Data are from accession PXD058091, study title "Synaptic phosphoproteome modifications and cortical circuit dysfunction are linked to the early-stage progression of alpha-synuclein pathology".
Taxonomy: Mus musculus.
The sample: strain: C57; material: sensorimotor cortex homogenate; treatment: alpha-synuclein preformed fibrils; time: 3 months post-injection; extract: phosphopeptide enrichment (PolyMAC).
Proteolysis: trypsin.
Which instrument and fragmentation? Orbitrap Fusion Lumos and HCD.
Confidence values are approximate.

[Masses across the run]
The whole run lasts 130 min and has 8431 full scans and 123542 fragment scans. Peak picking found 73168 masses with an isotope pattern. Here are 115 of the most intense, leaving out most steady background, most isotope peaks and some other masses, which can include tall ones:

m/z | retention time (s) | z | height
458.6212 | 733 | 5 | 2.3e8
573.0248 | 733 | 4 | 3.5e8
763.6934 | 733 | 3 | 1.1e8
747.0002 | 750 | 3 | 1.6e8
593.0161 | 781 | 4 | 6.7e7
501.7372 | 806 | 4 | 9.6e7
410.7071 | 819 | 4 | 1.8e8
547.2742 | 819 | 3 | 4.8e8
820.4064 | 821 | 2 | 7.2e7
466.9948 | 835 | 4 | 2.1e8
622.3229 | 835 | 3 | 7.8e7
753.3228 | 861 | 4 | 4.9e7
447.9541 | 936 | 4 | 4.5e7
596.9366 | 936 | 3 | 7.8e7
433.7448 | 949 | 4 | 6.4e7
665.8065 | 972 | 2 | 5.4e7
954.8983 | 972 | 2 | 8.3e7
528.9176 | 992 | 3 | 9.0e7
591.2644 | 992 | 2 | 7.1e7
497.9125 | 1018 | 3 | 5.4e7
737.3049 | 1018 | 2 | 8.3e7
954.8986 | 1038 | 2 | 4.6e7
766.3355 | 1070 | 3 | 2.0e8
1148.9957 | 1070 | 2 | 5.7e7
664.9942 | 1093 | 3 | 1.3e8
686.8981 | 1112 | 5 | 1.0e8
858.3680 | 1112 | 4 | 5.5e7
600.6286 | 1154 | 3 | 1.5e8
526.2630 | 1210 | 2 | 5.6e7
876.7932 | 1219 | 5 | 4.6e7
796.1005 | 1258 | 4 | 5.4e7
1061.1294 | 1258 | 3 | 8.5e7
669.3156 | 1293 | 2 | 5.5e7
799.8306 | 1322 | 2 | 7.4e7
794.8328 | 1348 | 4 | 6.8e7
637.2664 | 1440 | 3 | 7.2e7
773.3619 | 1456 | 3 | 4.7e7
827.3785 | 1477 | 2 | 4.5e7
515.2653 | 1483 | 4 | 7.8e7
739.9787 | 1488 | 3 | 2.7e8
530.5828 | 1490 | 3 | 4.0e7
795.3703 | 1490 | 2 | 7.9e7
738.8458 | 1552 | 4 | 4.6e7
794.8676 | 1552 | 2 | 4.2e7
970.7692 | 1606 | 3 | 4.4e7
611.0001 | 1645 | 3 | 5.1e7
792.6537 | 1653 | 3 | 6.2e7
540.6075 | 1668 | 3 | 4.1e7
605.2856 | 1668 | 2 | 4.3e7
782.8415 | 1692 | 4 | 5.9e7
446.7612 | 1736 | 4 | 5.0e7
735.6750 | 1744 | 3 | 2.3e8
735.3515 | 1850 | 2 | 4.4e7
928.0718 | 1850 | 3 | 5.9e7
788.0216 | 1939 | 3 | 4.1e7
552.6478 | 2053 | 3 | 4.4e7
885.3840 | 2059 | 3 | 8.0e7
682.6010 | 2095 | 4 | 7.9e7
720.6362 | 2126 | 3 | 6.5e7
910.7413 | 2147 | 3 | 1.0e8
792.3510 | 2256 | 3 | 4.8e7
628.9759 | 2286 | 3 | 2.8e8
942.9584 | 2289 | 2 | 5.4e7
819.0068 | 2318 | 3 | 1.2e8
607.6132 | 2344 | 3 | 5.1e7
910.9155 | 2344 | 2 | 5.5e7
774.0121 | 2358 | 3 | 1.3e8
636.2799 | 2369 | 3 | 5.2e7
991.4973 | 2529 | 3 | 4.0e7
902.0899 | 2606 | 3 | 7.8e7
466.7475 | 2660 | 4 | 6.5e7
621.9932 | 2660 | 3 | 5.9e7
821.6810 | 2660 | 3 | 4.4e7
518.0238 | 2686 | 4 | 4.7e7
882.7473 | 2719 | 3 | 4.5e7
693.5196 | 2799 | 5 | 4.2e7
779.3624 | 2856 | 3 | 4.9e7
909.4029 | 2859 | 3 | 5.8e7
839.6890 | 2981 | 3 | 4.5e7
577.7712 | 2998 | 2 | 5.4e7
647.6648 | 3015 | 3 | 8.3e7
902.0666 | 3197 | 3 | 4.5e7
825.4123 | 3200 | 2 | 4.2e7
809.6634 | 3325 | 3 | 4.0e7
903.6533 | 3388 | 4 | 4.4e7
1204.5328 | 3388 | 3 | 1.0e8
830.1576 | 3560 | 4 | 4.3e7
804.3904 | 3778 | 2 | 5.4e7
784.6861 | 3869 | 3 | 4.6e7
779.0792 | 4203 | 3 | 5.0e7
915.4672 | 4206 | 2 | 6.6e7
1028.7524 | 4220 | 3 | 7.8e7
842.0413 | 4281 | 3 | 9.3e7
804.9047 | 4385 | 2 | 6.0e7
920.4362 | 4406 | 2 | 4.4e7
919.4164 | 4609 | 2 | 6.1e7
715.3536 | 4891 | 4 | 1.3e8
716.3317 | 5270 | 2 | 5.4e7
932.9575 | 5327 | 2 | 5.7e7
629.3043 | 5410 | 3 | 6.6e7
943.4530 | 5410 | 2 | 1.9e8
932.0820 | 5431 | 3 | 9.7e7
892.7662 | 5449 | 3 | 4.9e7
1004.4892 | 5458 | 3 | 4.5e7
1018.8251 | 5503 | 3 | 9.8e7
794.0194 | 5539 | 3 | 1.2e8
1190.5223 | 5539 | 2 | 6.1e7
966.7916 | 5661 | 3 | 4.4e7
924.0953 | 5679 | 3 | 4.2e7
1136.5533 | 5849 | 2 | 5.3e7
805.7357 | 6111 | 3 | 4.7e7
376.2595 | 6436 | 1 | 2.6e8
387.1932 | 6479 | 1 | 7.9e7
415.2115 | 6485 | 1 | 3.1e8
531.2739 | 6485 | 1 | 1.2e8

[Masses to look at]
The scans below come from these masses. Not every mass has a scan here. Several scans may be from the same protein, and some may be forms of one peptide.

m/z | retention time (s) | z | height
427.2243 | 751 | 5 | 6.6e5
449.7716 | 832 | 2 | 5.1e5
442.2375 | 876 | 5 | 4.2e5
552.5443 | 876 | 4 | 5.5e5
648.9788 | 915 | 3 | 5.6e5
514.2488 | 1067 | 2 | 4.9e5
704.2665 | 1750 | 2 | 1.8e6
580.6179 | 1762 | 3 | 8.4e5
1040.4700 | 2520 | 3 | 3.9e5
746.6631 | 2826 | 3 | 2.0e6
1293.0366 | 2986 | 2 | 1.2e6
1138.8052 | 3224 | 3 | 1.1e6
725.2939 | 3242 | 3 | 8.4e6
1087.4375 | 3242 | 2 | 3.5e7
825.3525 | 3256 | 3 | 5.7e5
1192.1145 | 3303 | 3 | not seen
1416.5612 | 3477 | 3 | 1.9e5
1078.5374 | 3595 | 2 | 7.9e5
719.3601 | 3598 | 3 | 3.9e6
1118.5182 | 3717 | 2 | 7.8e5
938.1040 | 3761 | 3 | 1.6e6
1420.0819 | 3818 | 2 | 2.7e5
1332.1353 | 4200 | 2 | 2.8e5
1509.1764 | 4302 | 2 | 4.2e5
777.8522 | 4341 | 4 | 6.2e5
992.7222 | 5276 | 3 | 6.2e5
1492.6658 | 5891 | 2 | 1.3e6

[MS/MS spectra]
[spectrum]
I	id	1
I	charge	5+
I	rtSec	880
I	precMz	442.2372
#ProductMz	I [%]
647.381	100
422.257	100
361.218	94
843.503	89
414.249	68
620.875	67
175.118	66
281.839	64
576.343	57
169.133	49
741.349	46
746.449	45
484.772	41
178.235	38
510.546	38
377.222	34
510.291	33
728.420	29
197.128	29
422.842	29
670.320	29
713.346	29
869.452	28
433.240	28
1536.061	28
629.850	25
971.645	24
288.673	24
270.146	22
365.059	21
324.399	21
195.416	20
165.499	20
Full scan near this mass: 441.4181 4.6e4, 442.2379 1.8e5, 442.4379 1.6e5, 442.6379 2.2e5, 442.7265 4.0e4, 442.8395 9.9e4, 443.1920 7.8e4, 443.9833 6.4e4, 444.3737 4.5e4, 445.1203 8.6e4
Labelled peaks:
169.133  internal-PV-CO
175.118  y1
197.128  internal-PV
270.146  internal-PAT
281.839  y8^3
288.673  y5^2
361.218  y3
414.249  y12^3
422.257  y8^2
576.343  y5
620.875  y12^2
647.381  y6
741.349  b7-H3PO4
746.449  y7
843.503  y8
869.452  b8-H3PO4
Suggested sequence: ADSRES(ph)LKPATKPVASKSVR
Estimated probability: 0.50
Runners-up: ADS(ph)RESLKPATKPVASKSVR - 0.40
Positional isomers that this scan does not fully resolve.
Source protein: Microtubule-associated protein 1B (Map1b, P14873)

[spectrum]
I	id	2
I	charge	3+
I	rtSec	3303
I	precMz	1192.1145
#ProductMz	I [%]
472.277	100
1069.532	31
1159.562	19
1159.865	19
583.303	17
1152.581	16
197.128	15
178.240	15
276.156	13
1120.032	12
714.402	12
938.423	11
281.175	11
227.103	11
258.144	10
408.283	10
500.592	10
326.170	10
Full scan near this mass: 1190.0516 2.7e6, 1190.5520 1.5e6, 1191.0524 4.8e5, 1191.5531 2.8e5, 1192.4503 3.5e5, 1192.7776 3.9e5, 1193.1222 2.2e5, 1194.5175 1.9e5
Labelled peaks:
197.128  internal-PV
227.103  internal-PE
258.144  y2-H2O
276.156  y2
326.170  internal-EPV
472.277  y4
583.303  y5-H2O
714.402  y6
1069.532  y9
1152.581  y10-H3PO4
Suggested sequence: GS(ph)AES(ph)PDEGITTTEGEGEC(cam)EQT(ph)PEELEPVEK
Estimated probability: 0.15
Runners-up: GSAES(ph)PDEGIT(ph)TTEGEGEC(cam)EQT(ph)PEELEPVEK - 0.10; GSAES(ph)PDEGITT(ph)TEGEGEC(cam)EQT(ph)PEELEPVEK - 0.10; GSAES(ph)PDEGITTT(ph)EGEGEC(cam)EQT(ph)PEELEPVEK - 0.10; none of these - 0.55
Positional isomers that this scan does not fully resolve.
Source protein: Microtubule-associated protein 1B (Map1b, P14873), if the peptide is right

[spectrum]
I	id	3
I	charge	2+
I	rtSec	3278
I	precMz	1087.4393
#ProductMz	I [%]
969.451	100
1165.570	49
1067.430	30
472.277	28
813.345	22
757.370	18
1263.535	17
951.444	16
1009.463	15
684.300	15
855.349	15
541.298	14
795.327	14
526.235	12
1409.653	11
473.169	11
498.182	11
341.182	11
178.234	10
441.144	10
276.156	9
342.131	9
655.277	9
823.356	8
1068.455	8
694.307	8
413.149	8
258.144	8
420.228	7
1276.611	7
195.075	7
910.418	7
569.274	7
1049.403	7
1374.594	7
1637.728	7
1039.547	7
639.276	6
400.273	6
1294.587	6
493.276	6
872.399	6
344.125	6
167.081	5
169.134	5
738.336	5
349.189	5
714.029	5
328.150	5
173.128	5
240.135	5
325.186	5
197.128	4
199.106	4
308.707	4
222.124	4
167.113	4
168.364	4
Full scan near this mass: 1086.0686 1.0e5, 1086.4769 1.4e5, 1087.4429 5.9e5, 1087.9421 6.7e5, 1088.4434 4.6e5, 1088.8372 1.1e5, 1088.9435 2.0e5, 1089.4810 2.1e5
Labelled peaks:
169.134  internal-PV-CO
197.128  internal-PV
258.144  y2-H2O
276.156  y2
341.182  b4-H3PO4
342.131  internal-DEP
344.125  internal-PMD
472.277  y4
473.169  internal-PMDE
541.298  y5-H3PO4
569.274  b6-H3PO4
639.276  y5
684.300  b7-H3PO4
757.370  y7-H3PO4
813.345  b8-H3PO4
855.349  y7
872.399  y8-H3PO4
969.451  y9-H3PO4
1009.463  b10-H3PO4
1067.430  y9
1165.570  y11-H3PO4
1374.594  y12-H2O
1409.653  y13-H3PO4
1637.728  y15-H3PO4
Suggested sequence: ASLS(ph)PMDEPVPDSES(ph)PVEK
Estimated probability: 0.90
Runners-up: AS(ph)LSPMDEPVPDSES(ph)PVEK - 0.10
Positional isomers that this scan does not fully resolve.
Source protein: Microtubule-associated protein 1B (Map1b, P14873)

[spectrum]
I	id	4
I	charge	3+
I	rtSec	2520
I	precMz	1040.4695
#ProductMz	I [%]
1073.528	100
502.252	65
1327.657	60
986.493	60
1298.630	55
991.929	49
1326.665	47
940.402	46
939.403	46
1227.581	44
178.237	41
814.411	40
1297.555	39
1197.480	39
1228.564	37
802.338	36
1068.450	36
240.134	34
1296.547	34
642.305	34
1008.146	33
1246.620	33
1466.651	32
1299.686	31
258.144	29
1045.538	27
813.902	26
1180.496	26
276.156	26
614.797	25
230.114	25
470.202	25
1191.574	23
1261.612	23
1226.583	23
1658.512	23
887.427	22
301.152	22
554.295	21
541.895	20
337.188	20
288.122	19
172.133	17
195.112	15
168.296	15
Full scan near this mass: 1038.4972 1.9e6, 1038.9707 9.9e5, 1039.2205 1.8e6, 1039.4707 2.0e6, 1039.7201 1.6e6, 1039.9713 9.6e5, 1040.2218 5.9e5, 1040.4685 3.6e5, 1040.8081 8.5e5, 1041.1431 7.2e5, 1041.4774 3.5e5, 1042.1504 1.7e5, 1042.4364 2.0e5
Labelled peaks:
230.114  internal-TQ
240.134  b3-H2O
258.144  b3
276.156  y2
288.122  internal-SAE
301.152  internal-TQA
470.202  y8-H3PO4^2
502.252  y4
554.295  internal-PGVTQA
642.305  y6-H3PO4
802.338  y7-H3PO4
813.902  b17^2
887.427  b9
939.403  y8-H3PO4
940.402  y8-H3PO4 iso1
986.493  b10
1068.450  y9-H3PO4
1073.528  b11
1197.480  y10-H3PO4
1227.581  b13
1296.547  y11-H3PO4
1297.555  y11-H3PO4 iso1
1326.665  b14
1466.651  y13-H3PO4
Suggested sequence: VSAEGEARSVSPGVTQAVVEEHC(cam)AS(ph)PEEK
Estimated probability: 0.99
Source protein: Microtubule-associated protein 1B (Map1b, P14873)

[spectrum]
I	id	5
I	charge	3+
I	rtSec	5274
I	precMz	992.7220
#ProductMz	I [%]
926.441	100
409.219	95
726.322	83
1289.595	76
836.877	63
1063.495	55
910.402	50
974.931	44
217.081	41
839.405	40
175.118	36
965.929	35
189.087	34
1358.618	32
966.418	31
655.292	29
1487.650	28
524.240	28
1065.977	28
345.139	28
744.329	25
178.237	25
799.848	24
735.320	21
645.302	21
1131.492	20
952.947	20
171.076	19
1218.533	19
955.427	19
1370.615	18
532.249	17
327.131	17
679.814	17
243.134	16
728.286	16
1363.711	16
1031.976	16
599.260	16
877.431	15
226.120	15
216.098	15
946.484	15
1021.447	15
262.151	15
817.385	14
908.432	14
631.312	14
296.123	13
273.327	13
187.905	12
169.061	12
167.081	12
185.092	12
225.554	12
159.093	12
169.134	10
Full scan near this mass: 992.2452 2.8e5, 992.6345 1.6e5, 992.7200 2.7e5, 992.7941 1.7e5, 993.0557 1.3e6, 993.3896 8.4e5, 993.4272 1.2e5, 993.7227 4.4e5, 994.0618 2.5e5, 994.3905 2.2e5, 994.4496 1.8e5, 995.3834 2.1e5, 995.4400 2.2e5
Labelled peaks:
175.118  y1
189.087  a2
216.098  internal-QS
217.081  b2
243.134  internal-IE
262.151  y2
327.131  b3-H2O
345.139  b3
409.219  y3
524.240  y4
532.249  y9^2
645.302  y11^2
655.292  y5
679.814  y12-H3PO4^2
726.322  y6
744.329  y13-H3PO4^2
836.877  y15-H3PO4^2
839.405  y7
908.432  y8-H2O
910.402  y16-H3PO4^2
926.441  y8
974.931  y17-H3PO4^2
1063.495  y9
1289.595  y11
1358.618  y12-H3PO4
1487.650  y13-H3PO4
Suggested sequence: SEQSS(ph)MSIEFGQES(ph)PEHSLAMDFSR
Estimated probability: 0.40
Runners-up: SEQSSMS(ph)IEFGQES(ph)PEHSLAMDFSR - 0.30; SEQS(ph)SMSIEFGQES(ph)PEHSLAMDFSR - 0.25
Positional isomers that this scan does not fully resolve.
Source protein: Microtubule-associated protein 1B (Map1b, P14873)

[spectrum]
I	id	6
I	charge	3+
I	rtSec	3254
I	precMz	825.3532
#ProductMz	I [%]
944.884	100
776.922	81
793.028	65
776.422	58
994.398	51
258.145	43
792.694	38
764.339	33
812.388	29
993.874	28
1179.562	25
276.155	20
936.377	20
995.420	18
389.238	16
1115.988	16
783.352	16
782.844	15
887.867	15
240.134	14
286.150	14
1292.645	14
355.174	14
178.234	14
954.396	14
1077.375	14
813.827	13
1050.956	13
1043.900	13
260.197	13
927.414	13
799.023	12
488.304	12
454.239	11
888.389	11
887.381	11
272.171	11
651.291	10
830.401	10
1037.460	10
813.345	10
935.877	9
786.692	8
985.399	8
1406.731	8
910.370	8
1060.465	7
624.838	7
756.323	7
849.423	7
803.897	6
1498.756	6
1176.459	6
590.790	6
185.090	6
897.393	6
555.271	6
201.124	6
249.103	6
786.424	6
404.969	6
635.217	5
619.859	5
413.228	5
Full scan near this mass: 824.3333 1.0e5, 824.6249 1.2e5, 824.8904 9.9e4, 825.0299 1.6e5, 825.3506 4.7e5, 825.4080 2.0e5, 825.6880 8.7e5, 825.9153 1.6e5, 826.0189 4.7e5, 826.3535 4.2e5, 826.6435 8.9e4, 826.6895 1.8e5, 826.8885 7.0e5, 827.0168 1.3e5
Labelled peaks:
258.145  y2-H2O
276.155  y2
286.150  b2
355.174  b3-H3PO4
389.238  y3
454.239  b4-H3PO4
488.304  y4
651.291  b5
764.339  b14-H3PO4^2
782.844  y13^2
783.352  y13^2 iso1
792.694  precursor-H3PO4^3
793.028  precursor-H3PO4^3 iso1
812.388  b8-H3PO4
887.381  b16-H3PO4^2
910.370  b8
927.414  b9-H3PO4
936.377  b16^2
944.884  b17-H3PO4^2
993.874  b17^2
1050.956  b19-H3PO4^2
Suggested sequence: RES(ph)VVSGDDRAEEDMDDVLEK
Estimated probability: 0.98
Source protein: Microtubule-associated protein 1B (Map1b, P14873)

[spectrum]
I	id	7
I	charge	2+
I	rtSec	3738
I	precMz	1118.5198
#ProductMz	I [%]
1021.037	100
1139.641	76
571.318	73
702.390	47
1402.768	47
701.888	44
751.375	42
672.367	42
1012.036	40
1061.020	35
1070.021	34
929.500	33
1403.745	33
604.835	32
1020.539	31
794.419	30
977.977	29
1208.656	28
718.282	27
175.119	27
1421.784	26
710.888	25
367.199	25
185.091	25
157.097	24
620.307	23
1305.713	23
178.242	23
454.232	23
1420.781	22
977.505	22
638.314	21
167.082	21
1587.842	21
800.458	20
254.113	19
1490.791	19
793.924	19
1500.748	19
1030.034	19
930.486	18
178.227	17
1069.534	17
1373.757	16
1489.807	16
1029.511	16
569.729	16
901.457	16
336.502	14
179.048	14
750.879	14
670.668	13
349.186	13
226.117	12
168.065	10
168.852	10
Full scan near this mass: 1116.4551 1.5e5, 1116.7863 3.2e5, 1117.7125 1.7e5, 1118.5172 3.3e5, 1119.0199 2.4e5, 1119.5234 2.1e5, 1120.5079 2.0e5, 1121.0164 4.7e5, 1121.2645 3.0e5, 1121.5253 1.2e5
Labelled peaks:
157.097  a2
167.082  b2-H2O
175.119  y1
185.091  b2
254.113  b3-H2O
367.199  b4-H2O
454.232  b5-H3PO4
571.318  y5
604.835  y11-H3PO4^2
638.314  b7-H3PO4
672.367  y6
701.888  y13-H3PO4^2
702.390  y13-H3PO4^2 iso1
718.282  b7-H2O
750.879  y13^2
793.924  y15-H3PO4^2
794.419  y15-H3PO4^2 iso1
800.458  y7
929.500  y8
1069.534  precursor-H3PO4^2
1139.641  y10
1208.656  y11-H3PO4
1305.713  y12-H3PO4
1402.768  y13-H3PO4
1489.807  y14-H3PO4
1500.748  y13
Suggested sequence: SPSLS(ph)PSPPS(ph)PIEKTPLGER
Estimated probability: 0.50
Runners-up: SPS(ph)LSPSPPS(ph)PIEKTPLGER - 0.35; SPSLSPS(ph)PPS(ph)PIEKTPLGER - 0.05
Positional isomers that this scan does not fully resolve.
Source protein: Microtubule-associated protein 1B (Map1b, P14873)

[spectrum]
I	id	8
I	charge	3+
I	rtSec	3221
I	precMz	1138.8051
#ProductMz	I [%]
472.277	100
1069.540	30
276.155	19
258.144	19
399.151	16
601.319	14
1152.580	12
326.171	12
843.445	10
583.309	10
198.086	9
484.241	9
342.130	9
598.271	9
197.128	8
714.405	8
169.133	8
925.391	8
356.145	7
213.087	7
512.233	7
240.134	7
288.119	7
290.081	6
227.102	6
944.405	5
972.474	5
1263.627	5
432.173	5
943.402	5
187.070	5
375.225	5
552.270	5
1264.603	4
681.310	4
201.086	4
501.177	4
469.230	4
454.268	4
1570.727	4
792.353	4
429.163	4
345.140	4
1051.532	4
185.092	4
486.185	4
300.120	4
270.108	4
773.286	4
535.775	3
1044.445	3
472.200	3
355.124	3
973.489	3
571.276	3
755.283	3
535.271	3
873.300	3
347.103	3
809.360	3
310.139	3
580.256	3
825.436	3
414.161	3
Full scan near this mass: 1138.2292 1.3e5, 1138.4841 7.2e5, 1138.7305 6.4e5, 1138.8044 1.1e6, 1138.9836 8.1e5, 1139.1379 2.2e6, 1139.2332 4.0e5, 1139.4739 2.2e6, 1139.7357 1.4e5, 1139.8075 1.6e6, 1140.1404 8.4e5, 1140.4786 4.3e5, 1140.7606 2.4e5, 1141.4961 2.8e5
Labelled peaks:
169.133  internal-PV-CO
185.092  internal-SP
187.070  internal-EG
197.128  internal-PV
198.086  b3-H2O
201.086  internal-AE
213.087  internal-PD
227.102  internal-PE
258.144  y2-H2O
270.108  internal-SAE-H2O
276.155  y2
288.119  internal-SAE
290.081  internal-EC(cam)
300.120  internal-SPD
326.171  internal-EPV
342.130  internal-PDE
345.140  b4
347.103  internal-GEC(cam)
356.145  internal-PEE
375.225  y3
399.151  internal-PDEG
414.161  b5-H2O
429.163  internal-ESPD
432.173  b5
454.268  y4-H2O
469.230  internal-PEEL
472.277  y4
512.233  internal-PDEGI
535.271  y9^2
535.775  y9^2 iso1
583.309  y5-H2O
598.271  internal-PEELE
601.319  y5
714.405  y6
755.283  b8-H2O
773.286  b8
825.436  y7-H2O
843.445  y7
925.391  b10-H2O
943.402  b10
944.405  b10 iso1
1044.445  b11
1051.532  y9-H2O
1069.540  y9
1152.580  y10-H3PO4
Suggested sequence: GSAESPDEGITTTEGEGEC(cam)EQT(ph)PEELEPVEK
Estimated probability: 0.90
Source protein: Microtubule-associated protein 1B (Map1b, P14873)

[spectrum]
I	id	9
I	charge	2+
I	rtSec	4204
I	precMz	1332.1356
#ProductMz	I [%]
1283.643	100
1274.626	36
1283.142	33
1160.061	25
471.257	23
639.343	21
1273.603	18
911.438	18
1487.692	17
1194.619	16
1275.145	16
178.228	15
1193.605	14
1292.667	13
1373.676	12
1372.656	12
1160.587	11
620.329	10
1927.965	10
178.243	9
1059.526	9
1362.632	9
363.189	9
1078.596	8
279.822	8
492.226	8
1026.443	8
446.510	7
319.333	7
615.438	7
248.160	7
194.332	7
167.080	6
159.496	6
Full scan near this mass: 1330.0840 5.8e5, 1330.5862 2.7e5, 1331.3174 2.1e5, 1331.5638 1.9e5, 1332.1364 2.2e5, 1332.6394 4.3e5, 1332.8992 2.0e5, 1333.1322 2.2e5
Labelled peaks:
248.160  y2
363.189  y3
471.257  b5
492.226  y4
620.329  y5
639.343  b7-H3PO4
911.438  y8
1078.596  b11-H3PO4
1193.605  b12-H3PO4
1273.603  y11
1283.142  precursor-H3PO4^2
1292.667  b13-H3PO4
1372.656  y12
1487.692  y13
Suggested sequence: KLGGDVS(ph)PTQIDVSQFGSFKEDTK
Estimated probability: 0.80
Runners-up: KLGGDVSPT(ph)QIDVSQFGSFKEDTK - 0.05
Positional isomers that this scan does not fully resolve.
Source protein: Microtubule-associated protein 1B (Map1b, P14873)

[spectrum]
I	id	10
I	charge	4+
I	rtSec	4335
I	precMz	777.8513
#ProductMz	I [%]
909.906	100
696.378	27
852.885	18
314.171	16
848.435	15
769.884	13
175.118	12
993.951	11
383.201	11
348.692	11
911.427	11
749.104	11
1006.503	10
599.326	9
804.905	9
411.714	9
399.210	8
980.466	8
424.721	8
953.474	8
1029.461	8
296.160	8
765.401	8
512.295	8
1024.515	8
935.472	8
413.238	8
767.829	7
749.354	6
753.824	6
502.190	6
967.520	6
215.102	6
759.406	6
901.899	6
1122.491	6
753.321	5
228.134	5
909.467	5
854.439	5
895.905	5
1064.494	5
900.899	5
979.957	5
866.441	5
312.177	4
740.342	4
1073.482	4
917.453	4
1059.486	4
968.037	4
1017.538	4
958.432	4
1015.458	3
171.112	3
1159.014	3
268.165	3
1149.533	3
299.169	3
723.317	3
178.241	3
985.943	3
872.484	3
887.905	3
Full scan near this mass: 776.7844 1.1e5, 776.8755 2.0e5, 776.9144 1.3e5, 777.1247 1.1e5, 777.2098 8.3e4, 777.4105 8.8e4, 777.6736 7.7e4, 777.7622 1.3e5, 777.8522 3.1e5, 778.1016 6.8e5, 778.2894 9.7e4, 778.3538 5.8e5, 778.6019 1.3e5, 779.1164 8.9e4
Labelled peaks:
175.118  y1
312.177  y2
348.692  y6^2
383.201  y7-H3PO4^2
399.210  y3
512.295  y4
599.326  y5
696.378  y6
765.401  y7-H3PO4
866.441  y8-H3PO4
953.474  y9-H3PO4
1024.515  y10-H3PO4
1122.491  y10
Suggested sequence: AT(ph)VVVEATEPEPSGSIGNPAASTS(ph)PSLSHR
Estimated probability: 0.40
Runners-up: ATVVVEATEPEPSGS(ph)IGNPAASTS(ph)PSLSHR - 0.20; ATVVVEATEPEPS(ph)GSIGNPAASTS(ph)PSLSHR - 0.15; ATVVVEAT(ph)EPEPSGSIGNPAASTS(ph)PSLSHR - 0.15
Positional isomers that this scan does not fully resolve.
Source protein: Microtubule-associated protein 1B (Map1b, P14873)

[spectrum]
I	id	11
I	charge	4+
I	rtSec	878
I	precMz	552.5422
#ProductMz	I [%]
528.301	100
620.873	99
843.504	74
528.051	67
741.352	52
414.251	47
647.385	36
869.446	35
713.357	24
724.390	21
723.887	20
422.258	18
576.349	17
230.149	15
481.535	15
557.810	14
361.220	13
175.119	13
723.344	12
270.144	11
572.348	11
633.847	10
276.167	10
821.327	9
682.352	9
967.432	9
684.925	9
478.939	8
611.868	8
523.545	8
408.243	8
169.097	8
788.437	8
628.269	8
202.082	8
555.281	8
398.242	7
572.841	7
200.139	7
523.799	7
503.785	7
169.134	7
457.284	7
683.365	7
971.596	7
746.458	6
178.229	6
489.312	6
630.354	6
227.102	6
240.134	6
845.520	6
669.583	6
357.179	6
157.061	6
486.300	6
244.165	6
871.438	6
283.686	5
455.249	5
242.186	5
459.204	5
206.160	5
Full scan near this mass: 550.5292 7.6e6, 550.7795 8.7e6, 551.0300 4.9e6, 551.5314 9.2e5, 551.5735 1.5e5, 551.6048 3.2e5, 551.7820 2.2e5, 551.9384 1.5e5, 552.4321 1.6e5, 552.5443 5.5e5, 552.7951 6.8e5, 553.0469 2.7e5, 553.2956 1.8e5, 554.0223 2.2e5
Labelled peaks:
169.097  internal-PA
175.119  y1
230.149  internal-TK
242.186  internal-LK
270.144  internal-PAT
361.220  y3
398.242  internal-KPAT
414.251  y12^3
422.258  y8^2
486.300  y9^2
489.312  y4
528.051  precursor-H3PO4^4
528.301  precursor-H3PO4^4 iso1
572.348  y11^2
576.349  y5
611.868  y12-H2O^2
620.873  y12^2
628.269  b6-H3PO4
630.354  y6-NH3
633.847  b12-H3PO4^2
647.385  y6
684.925  y13^2
741.352  b7-H3PO4
746.458  y7
821.327  b7-H2O
843.504  y8
869.446  b8-H3PO4
967.432  b8
971.596  y9
Suggested sequence: ADS(ph)RESLKPATKPVASKSVR
Estimated probability: 0.50
Runners-up: ADSRES(ph)LKPATKPVASKSVR - 0.50
Positional isomers that this scan does not fully resolve.
Source protein: Microtubule-associated protein 1B (Map1b, P14873)

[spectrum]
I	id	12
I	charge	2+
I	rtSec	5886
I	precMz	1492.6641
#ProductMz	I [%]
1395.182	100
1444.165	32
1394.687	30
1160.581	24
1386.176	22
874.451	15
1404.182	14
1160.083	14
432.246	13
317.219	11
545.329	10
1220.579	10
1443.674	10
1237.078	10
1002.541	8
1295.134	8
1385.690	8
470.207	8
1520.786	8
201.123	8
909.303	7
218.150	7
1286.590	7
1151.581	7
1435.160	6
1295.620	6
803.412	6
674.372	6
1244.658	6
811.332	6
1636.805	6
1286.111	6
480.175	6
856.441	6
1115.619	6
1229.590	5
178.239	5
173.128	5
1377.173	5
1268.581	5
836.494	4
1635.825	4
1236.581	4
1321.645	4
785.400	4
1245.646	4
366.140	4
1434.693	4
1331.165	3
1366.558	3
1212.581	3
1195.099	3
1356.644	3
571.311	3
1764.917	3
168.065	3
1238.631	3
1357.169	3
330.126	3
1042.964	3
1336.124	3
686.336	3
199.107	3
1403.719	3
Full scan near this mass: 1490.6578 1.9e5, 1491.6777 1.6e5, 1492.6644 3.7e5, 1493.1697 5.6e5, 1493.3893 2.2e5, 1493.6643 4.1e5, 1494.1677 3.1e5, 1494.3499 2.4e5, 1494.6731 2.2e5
Labelled peaks:
173.128  a2
201.123  b2
218.150  y2
317.219  y3
432.246  y4
545.329  y5
674.372  y6
785.400  y7-H2O
803.412  y7
856.441  y8-H2O
874.451  y8
909.303  b8-H3PO4
1002.541  y9
1115.619  y10
1151.581  y20-NH3^2
1160.083  y20^2
1160.581  y20^2 iso1
1244.658  y11
1366.558  b12-H3PO4
1443.674  precursor-H3PO4^2
1444.165  precursor-H3PO4^2 iso1
1520.786  y13
1635.825  y14
Suggested sequence: SLMS(ph)S(ph)PEDLTKDFEELKAEEIDVAK
Estimated probability: 0.75
Runners-up: S(ph)LMSS(ph)PEDLTKDFEELKAEEIDVAK - 0.15
Positional isomers that this scan does not fully resolve.
Source protein: Microtubule-associated protein 1B (Map1b, P14873)

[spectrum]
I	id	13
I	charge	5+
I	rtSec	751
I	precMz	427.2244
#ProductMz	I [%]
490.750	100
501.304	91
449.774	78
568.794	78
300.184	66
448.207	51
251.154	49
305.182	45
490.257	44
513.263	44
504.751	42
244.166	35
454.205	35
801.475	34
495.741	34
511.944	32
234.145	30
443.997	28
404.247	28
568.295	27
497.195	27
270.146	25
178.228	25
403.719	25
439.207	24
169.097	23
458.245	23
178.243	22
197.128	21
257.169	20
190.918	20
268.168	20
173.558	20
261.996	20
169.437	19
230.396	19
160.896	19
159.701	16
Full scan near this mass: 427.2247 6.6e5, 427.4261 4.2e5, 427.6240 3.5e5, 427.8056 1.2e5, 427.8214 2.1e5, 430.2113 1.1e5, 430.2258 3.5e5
Labelled peaks:
169.097  internal-PA
197.128  internal-PV
234.145  y2
251.154  y5^2
268.168  internal-PVA
270.146  internal-PAT
300.184  y9^3
305.182  y3
404.247  y4
448.207  b8-H3PO4^2
449.774  y9^2
454.205  b4
497.195  b8^2
501.304  y5
504.751  b9-H3PO4^2
568.794  b10-H3PO4^2
801.475  y8
Suggested sequence: (pyro)-QRADS(ph)RESLKPATKPVASK
Estimated probability: 0.75
Runners-up: (pyro)-QRADSRES(ph)LKPATKPVASK - 0.25
Positional isomers that this scan does not fully resolve.
Source protein: Microtubule-associated protein 1B (Map1b, P14873)

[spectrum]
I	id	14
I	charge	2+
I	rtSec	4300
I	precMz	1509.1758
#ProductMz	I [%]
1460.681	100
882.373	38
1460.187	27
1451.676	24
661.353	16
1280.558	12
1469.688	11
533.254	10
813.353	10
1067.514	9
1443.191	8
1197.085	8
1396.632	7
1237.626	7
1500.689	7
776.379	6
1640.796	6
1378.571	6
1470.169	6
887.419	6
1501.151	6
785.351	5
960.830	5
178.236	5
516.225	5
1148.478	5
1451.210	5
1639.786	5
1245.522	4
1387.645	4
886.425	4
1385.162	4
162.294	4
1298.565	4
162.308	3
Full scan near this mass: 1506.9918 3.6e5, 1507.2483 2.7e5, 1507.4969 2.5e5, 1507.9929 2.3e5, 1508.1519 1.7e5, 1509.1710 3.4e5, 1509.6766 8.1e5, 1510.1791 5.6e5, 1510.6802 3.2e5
Labelled peaks:
516.225  y4-NH3
533.254  y4
661.353  y5
776.379  y6
813.353  b7
882.373  b8-H3PO4
886.425  y7-H2O
887.419  y7-NH3
1067.514  y8
1237.626  y10
1280.558  b12-H3PO4
1298.565  b23-NH3^2
1460.187  precursor-H3PO4^2
1500.689  precursor-NH3^2
1639.786  y14
1640.796  y14 iso1
Suggested sequence: (pyro)-QGFPDRES(ph)PVSDLTSTGLYQDKQEEK
Estimated probability: 0.75
Runners-up: none of these - 0.25
Source protein: Microtubule-associated protein 1B (Map1b, P14873), if the peptide is right

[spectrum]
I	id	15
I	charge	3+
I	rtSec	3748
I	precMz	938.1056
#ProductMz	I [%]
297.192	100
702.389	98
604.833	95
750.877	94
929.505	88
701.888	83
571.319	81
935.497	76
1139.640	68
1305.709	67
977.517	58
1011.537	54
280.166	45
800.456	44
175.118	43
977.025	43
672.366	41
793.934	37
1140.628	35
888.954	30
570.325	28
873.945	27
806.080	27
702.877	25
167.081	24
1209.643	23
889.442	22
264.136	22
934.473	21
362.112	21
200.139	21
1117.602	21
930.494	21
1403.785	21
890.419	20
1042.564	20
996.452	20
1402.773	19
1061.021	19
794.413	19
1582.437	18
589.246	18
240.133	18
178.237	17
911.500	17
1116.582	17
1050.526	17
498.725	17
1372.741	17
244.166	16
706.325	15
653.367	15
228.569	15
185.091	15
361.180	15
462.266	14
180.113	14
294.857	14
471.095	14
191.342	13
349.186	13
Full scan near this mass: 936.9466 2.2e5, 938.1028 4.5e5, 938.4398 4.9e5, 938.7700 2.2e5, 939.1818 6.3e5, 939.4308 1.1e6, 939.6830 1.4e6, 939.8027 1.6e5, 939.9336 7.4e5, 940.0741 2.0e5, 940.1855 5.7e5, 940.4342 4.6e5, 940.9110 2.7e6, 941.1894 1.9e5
Labelled peaks:
167.081  internal-SP-H2O
175.118  y1
185.091  internal-SP
200.139  internal-AK
280.166  b3-H2O
297.192  internal-PAK
361.180  y3
362.112  internal-PPS(ph)
570.325  y10^2
571.319  y5
604.833  y11-H3PO4^2
653.367  y12-H3PO4^2
672.366  y6
701.888  y13-H3PO4^2
702.389  y13-H3PO4^2 iso1
750.877  y13^2
793.934  y15-H3PO4^2
800.456  y7
911.500  y8-H2O
929.505  y8
1139.640  y10
1305.709  y12-H3PO4
1402.773  y13-H3PO4
1403.785  y13-H3PO4 iso1
Suggested sequence: LSPAKS(ph)PSLS(ph)PSPPS(ph)PIEKTPLGER
Estimated probability: 0.25
Runners-up: LS(ph)PAKS(ph)PSLSPSPPS(ph)PIEKTPLGER - 0.20; LS(ph)PAKSPSLS(ph)PSPPS(ph)PIEKTPLGER - 0.15; LSPAKS(ph)PS(ph)LSPSPPS(ph)PIEKTPLGER - 0.05; none of these - 0.35
Positional isomers that this scan does not fully resolve.
Source protein: Microtubule-associated protein 1B (Map1b, P14873), if the peptide is right

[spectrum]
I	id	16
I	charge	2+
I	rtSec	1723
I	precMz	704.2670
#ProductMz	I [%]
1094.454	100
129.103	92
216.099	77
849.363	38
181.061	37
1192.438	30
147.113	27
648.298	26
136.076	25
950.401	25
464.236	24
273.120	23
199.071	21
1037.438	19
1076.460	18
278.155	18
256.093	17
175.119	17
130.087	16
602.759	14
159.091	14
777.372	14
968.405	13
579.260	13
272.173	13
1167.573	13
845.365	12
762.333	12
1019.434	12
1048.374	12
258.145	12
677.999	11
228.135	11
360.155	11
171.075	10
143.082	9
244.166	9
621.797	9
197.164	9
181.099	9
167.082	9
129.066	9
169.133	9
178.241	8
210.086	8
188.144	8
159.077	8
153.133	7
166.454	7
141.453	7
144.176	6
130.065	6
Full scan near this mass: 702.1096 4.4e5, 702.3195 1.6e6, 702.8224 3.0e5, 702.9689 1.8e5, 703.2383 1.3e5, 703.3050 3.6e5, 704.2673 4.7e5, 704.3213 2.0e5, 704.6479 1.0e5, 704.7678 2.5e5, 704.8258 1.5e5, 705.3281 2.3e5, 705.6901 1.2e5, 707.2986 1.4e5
Labelled peaks:
129.103  y1-H2O
130.087  y1-NH3
147.113  y1
159.091  Imm-W
199.071  b2-NH3
216.099  b2
256.093  b3-NH3
273.120  b3
278.155  y2
360.155  b4
464.236  y3
579.260  y4
762.333  y6-H3PO4
849.363  y7-H3PO4
950.401  y8-H3PO4
1037.438  y9-H3PO4
1048.374  y8
1094.454  y10-H3PO4
1192.438  y10
Suggested sequence: SQGSTSNS(ph)DWMK
Estimated probability: 0.80
Runners-up: SQGSTS(ph)NSDWMK - 0.20
Positional isomers that this scan does not fully resolve.
Source protein: Microtubule-associated protein 1B (Map1b, P14873)

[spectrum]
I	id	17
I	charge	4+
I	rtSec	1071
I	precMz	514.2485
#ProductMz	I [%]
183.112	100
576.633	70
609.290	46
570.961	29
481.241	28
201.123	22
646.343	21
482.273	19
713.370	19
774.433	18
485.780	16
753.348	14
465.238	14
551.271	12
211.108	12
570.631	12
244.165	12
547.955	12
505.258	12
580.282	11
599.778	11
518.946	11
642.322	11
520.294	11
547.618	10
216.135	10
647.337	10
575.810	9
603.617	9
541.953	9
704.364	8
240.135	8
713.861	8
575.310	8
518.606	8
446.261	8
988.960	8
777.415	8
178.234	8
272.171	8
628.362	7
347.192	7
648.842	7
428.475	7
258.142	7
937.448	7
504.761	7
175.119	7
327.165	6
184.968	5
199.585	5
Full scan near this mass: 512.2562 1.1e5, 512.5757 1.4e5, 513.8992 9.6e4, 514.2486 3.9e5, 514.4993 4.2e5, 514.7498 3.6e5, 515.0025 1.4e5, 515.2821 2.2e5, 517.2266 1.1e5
Labelled peaks:
201.123  a2
211.108  b2-H2O
258.142  y2-H2O
347.192  y3
446.261  y4
485.780  y9^2
520.294  y10-H3PO4^2
551.271  y14^3
575.310  y5
580.282  y15^3
609.290  y16^3
642.322  y17^3
646.343  y6
648.842  y12-H3PO4^2
713.370  y13-H3PO4^2
753.348  y13-H2O^2
774.433  y7
777.415  y14-H3PO4^2
Suggested sequence: EVSSKEEQS(ph)PVKAEVAEK
Estimated probability: 0.99
Source protein: Microtubule-associated protein 1B (Map1b, P14873)

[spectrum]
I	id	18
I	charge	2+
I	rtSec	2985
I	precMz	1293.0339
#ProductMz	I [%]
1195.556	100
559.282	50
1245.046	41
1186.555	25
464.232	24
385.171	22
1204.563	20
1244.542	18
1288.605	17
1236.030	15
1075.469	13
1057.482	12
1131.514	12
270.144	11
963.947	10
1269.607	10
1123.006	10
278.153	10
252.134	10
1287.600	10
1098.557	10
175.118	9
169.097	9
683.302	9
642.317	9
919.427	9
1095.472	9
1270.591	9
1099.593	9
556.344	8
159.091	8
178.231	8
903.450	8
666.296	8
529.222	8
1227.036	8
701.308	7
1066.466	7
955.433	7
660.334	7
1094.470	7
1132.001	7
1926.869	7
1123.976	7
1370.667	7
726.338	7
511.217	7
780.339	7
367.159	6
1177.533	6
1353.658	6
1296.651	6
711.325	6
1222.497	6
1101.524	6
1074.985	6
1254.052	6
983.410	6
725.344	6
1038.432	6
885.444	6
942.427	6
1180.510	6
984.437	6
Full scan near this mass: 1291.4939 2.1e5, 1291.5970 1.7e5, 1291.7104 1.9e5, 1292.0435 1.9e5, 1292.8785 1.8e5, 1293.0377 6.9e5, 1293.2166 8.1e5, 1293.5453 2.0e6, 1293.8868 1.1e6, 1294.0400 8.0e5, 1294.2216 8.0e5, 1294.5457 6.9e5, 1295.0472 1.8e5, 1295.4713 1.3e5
Labelled peaks:
159.091  Imm-W
278.153  y2
464.232  y3
666.296  y5
780.339  y6
1098.557  b9
1296.651  b11-NH3
1353.658  b12-NH3
1370.667  b12
Suggested sequence: KIAELEEERSQGS(ph)TS(ph)NSDWMK
Estimated probability: 0.20
Runners-up: KIAELEEERSQGST(ph)S(ph)NSDWMK - 0.20; KIAELEEERS(ph)QGSTS(ph)NSDWMK - 0.20; KIAELEEERS(ph)QGS(ph)TSNSDWMK - 0.15; none of these - 0.25
Positional isomers that this scan does not fully resolve.
Source protein: Microtubule-associated protein 1B (Map1b, P14873), if the peptide is right

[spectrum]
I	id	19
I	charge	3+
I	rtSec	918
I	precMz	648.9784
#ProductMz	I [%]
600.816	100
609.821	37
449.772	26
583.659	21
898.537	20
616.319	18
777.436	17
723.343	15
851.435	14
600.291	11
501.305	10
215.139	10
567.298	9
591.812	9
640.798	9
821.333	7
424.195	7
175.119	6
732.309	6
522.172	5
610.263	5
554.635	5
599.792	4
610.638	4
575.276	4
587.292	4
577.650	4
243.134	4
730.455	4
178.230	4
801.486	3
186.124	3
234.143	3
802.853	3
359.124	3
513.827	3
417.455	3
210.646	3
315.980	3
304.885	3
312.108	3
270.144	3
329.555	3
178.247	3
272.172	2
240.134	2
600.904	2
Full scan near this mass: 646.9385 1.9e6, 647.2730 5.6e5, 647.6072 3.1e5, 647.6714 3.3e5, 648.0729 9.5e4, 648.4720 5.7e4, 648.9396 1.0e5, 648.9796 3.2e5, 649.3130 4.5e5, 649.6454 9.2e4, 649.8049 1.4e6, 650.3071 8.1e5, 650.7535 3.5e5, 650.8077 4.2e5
Labelled peaks:
234.143  y2
270.144  internal-PAT
449.772  y9^2
501.305  y5
513.827  y10^2
616.319  precursor-H3PO4^3
730.455  y7
801.486  y8
821.333  b7-H3PO4
898.537  y9
Suggested sequence: ADS(ph)RES(ph)LKPATKPVASK
Estimated probability: 0.90
Source protein: Microtubule-associated protein 1B (Map1b, P14873)

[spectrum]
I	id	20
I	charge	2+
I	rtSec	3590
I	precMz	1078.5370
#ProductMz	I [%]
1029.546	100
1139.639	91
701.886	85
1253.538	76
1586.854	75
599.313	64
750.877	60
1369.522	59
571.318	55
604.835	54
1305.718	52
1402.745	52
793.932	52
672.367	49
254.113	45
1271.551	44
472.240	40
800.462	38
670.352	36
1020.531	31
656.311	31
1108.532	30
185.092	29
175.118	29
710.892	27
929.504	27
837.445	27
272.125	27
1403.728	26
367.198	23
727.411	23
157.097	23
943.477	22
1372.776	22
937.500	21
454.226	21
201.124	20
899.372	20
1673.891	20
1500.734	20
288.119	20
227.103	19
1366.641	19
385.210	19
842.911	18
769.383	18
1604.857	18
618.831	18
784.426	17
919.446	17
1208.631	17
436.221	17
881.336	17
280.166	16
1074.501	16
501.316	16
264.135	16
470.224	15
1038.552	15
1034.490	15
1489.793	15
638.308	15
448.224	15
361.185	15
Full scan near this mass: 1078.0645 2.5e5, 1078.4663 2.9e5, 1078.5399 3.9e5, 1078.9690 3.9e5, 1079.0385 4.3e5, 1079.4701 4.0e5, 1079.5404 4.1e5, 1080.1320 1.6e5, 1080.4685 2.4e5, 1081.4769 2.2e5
Labelled peaks:
157.097  a2
175.118  y1
185.092  b2
201.124  internal-SL
254.113  b3-H2O
272.125  b3
361.185  y3
367.198  b4-H2O
385.210  b4
454.226  b5-H2O
472.240  b5
571.318  y5
604.835  y11-H3PO4^2
638.308  b7-H2O
672.367  y6
701.886  y13-H3PO4^2
750.877  y13^2
793.932  y15-H3PO4^2
800.462  y7
837.445  y16-H3PO4^2
842.911  y15^2
919.446  b10-H3PO4
929.504  y8
937.500  y18-H3PO4^2
1029.546  precursor-H3PO4^2
1139.639  y10
1305.718  y12-H3PO4
1489.793  y14-H3PO4
1500.734  y13
1586.854  y15-H3PO4
1673.891  y16-H3PO4
Suggested sequence: SPSLSPSPPS(ph)PIEKTPLGER
Estimated probability: 0.99
Source protein: Microtubule-associated protein 1B (Map1b, P14873)

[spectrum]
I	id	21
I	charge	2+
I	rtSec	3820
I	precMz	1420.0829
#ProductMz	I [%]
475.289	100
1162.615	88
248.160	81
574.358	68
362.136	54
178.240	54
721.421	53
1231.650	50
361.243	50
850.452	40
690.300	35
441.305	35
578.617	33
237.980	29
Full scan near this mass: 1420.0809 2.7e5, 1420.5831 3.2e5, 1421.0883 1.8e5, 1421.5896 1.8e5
Labelled peaks:
248.160  y2
361.243  y3
362.136  b3
475.289  y4
574.358  y5
721.421  y6
850.452  y7
1162.615  y10
1231.650  y11-H3PO4
Suggested sequence: DVM(ox)SDETNNEETES(ph)PSQEFVNITK
Estimated probability: 0.70
Runners-up: DVM(ox)SDETNNEET(ph)ESPSQEFVNITK - 0.10; DVM(ox)S(ph)DETNNEETESPSQEFVNITK - 0.05; none of these - 0.15
Positional isomers that this scan does not fully resolve.
Source protein: Microtubule-associated protein 1B (Map1b, P14873)

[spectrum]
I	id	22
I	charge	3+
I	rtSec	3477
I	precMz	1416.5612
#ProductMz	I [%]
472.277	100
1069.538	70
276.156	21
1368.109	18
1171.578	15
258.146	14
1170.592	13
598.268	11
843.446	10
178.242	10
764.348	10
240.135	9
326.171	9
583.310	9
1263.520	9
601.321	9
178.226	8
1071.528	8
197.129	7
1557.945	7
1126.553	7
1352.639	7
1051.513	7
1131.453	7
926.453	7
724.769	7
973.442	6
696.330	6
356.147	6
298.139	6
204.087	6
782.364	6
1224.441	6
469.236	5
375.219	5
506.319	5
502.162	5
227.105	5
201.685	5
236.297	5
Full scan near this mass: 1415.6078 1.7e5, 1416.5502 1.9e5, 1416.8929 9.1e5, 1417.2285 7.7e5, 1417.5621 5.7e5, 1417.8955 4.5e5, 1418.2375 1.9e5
Labelled peaks: none made
Suggested sequence: no peptide assigned

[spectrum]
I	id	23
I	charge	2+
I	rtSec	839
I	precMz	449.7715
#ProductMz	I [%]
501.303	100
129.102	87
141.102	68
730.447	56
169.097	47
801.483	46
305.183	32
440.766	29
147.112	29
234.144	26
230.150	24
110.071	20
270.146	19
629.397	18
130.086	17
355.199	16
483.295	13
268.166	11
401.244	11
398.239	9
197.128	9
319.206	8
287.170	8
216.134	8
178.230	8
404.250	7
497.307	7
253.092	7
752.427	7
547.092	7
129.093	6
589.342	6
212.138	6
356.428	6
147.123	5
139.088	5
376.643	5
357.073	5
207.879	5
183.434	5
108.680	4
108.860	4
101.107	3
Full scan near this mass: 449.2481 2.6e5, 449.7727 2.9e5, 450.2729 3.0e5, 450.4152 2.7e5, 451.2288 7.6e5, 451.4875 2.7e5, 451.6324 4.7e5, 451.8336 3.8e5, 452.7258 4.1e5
Compared with scan 19, the neutral mass is about 1046.38 Da lighter. The peaks in common include that scan's y2, y5, y7 and y8.
Labelled peaks:
101.107  Imm-K
129.102  y1-H2O
130.086  y1-NH3
141.102  a2
147.112  y1
169.097  b2
197.128  internal-PV
212.138  internal-TK-H2O
216.134  y2-H2O
230.150  internal-TK
234.144  y2
268.166  internal-PVA
270.146  b3
287.170  y3-H2O
305.183  y3
355.199  internal-PVAS
398.239  b4
401.244  y8^2
404.250  y4
440.766  precursor-H2O^2
483.295  y5-H2O
501.303  y5
629.397  y6
730.447  y7
752.427  b8
801.483  y8
Suggested sequence: PATKPVASK
Estimated probability: 0.99
Source protein: Microtubule-associated protein 1B (Map1b, P14873)

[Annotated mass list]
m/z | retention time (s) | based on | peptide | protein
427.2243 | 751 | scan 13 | (pyro)-QRADS(ph)RESLKPATKPVASK (site uncertain) | Map1b
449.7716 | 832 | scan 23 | PATKPVASK | Map1b
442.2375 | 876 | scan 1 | ADSRES(ph)LKPATKPVASKSVR (site uncertain) | Map1b
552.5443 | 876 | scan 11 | ADS(ph)RESLKPATKPVASKSVR (site uncertain) | Map1b
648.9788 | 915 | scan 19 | ADS(ph)RES(ph)LKPATKPVASK | Map1b
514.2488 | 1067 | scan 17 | EVSSKEEQS(ph)PVKAEVAEK | Map1b
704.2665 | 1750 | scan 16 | SQGSTSNS(ph)DWMK (site uncertain) | Map1b
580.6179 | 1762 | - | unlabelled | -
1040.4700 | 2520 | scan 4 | VSAEGEARSVSPGVTQAVVEEHC(cam)AS(ph)PEEK | Map1b
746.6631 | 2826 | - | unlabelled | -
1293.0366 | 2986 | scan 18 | KIAELEEERSQGS(ph)TS(ph)NSDWMK (only a guess) | Map1b, if the peptide is right
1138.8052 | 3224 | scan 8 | GSAESPDEGITTTEGEGEC(cam)EQT(ph)PEELEPVEK | Map1b
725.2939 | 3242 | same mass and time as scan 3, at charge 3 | ASLS(ph)PMDEPVPDSES(ph)PVEK (site uncertain) | Map1b
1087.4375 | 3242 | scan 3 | ASLS(ph)PMDEPVPDSES(ph)PVEK (site uncertain) | Map1b
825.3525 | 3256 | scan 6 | RES(ph)VVSGDDRAEEDMDDVLEK | Map1b
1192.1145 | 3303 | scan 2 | GS(ph)AES(ph)PDEGITTTEGEGEC(cam)EQT(ph)PEELEPVEK (only a guess) | Map1b, if the peptide is right
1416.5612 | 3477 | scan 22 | unlabelled | -
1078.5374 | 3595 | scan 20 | SPSLSPSPPS(ph)PIEKTPLGER | Map1b
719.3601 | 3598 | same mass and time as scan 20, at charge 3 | SPSLSPSPPS(ph)PIEKTPLGER | Map1b
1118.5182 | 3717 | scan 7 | SPSLS(ph)PSPPS(ph)PIEKTPLGER (site uncertain) | Map1b
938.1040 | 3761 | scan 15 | LSPAKS(ph)PSLS(ph)PSPPS(ph)PIEKTPLGER (only a guess) | Map1b, if the peptide is right
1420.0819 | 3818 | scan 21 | DVM(ox)SDETNNEETES(ph)PSQEFVNITK (site uncertain) | Map1b
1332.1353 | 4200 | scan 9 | KLGGDVS(ph)PTQIDVSQFGSFKEDTK (site uncertain) | Map1b
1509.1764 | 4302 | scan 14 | (pyro)-QGFPDRES(ph)PVSDLTSTGLYQDKQEEK (uncertain) | Map1b, if the peptide is right
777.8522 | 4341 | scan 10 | AT(ph)VVVEATEPEPSGSIGNPAASTS(ph)PSLSHR (site uncertain) | Map1b
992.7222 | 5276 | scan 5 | SEQSS(ph)MSIEFGQES(ph)PEHSLAMDFSR (site uncertain) | Map1b
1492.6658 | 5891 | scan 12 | SLMS(ph)S(ph)PEDLTKDFEELKAEEIDVAK (site uncertain) | Map1b

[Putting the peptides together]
- Scans 1, 3, 4, 5, 6, 7, 8, 9, 10, 11, 12, 13, 16, 17, 19, 20, 21 and 23: 16 peptides of Microtubule-associated protein 1B (Map1b, P14873). These scans cover residues 2-31, 336-347, 537-558, 606-623, 825-849, 884-914, 987-1007, 1138-1161, 1251-1270, 1283-1311, 1370-1388, 1491-1514 and 1636-1660 of its 2464 residues. Scans 2, 14, 15 and 18 may belong here too.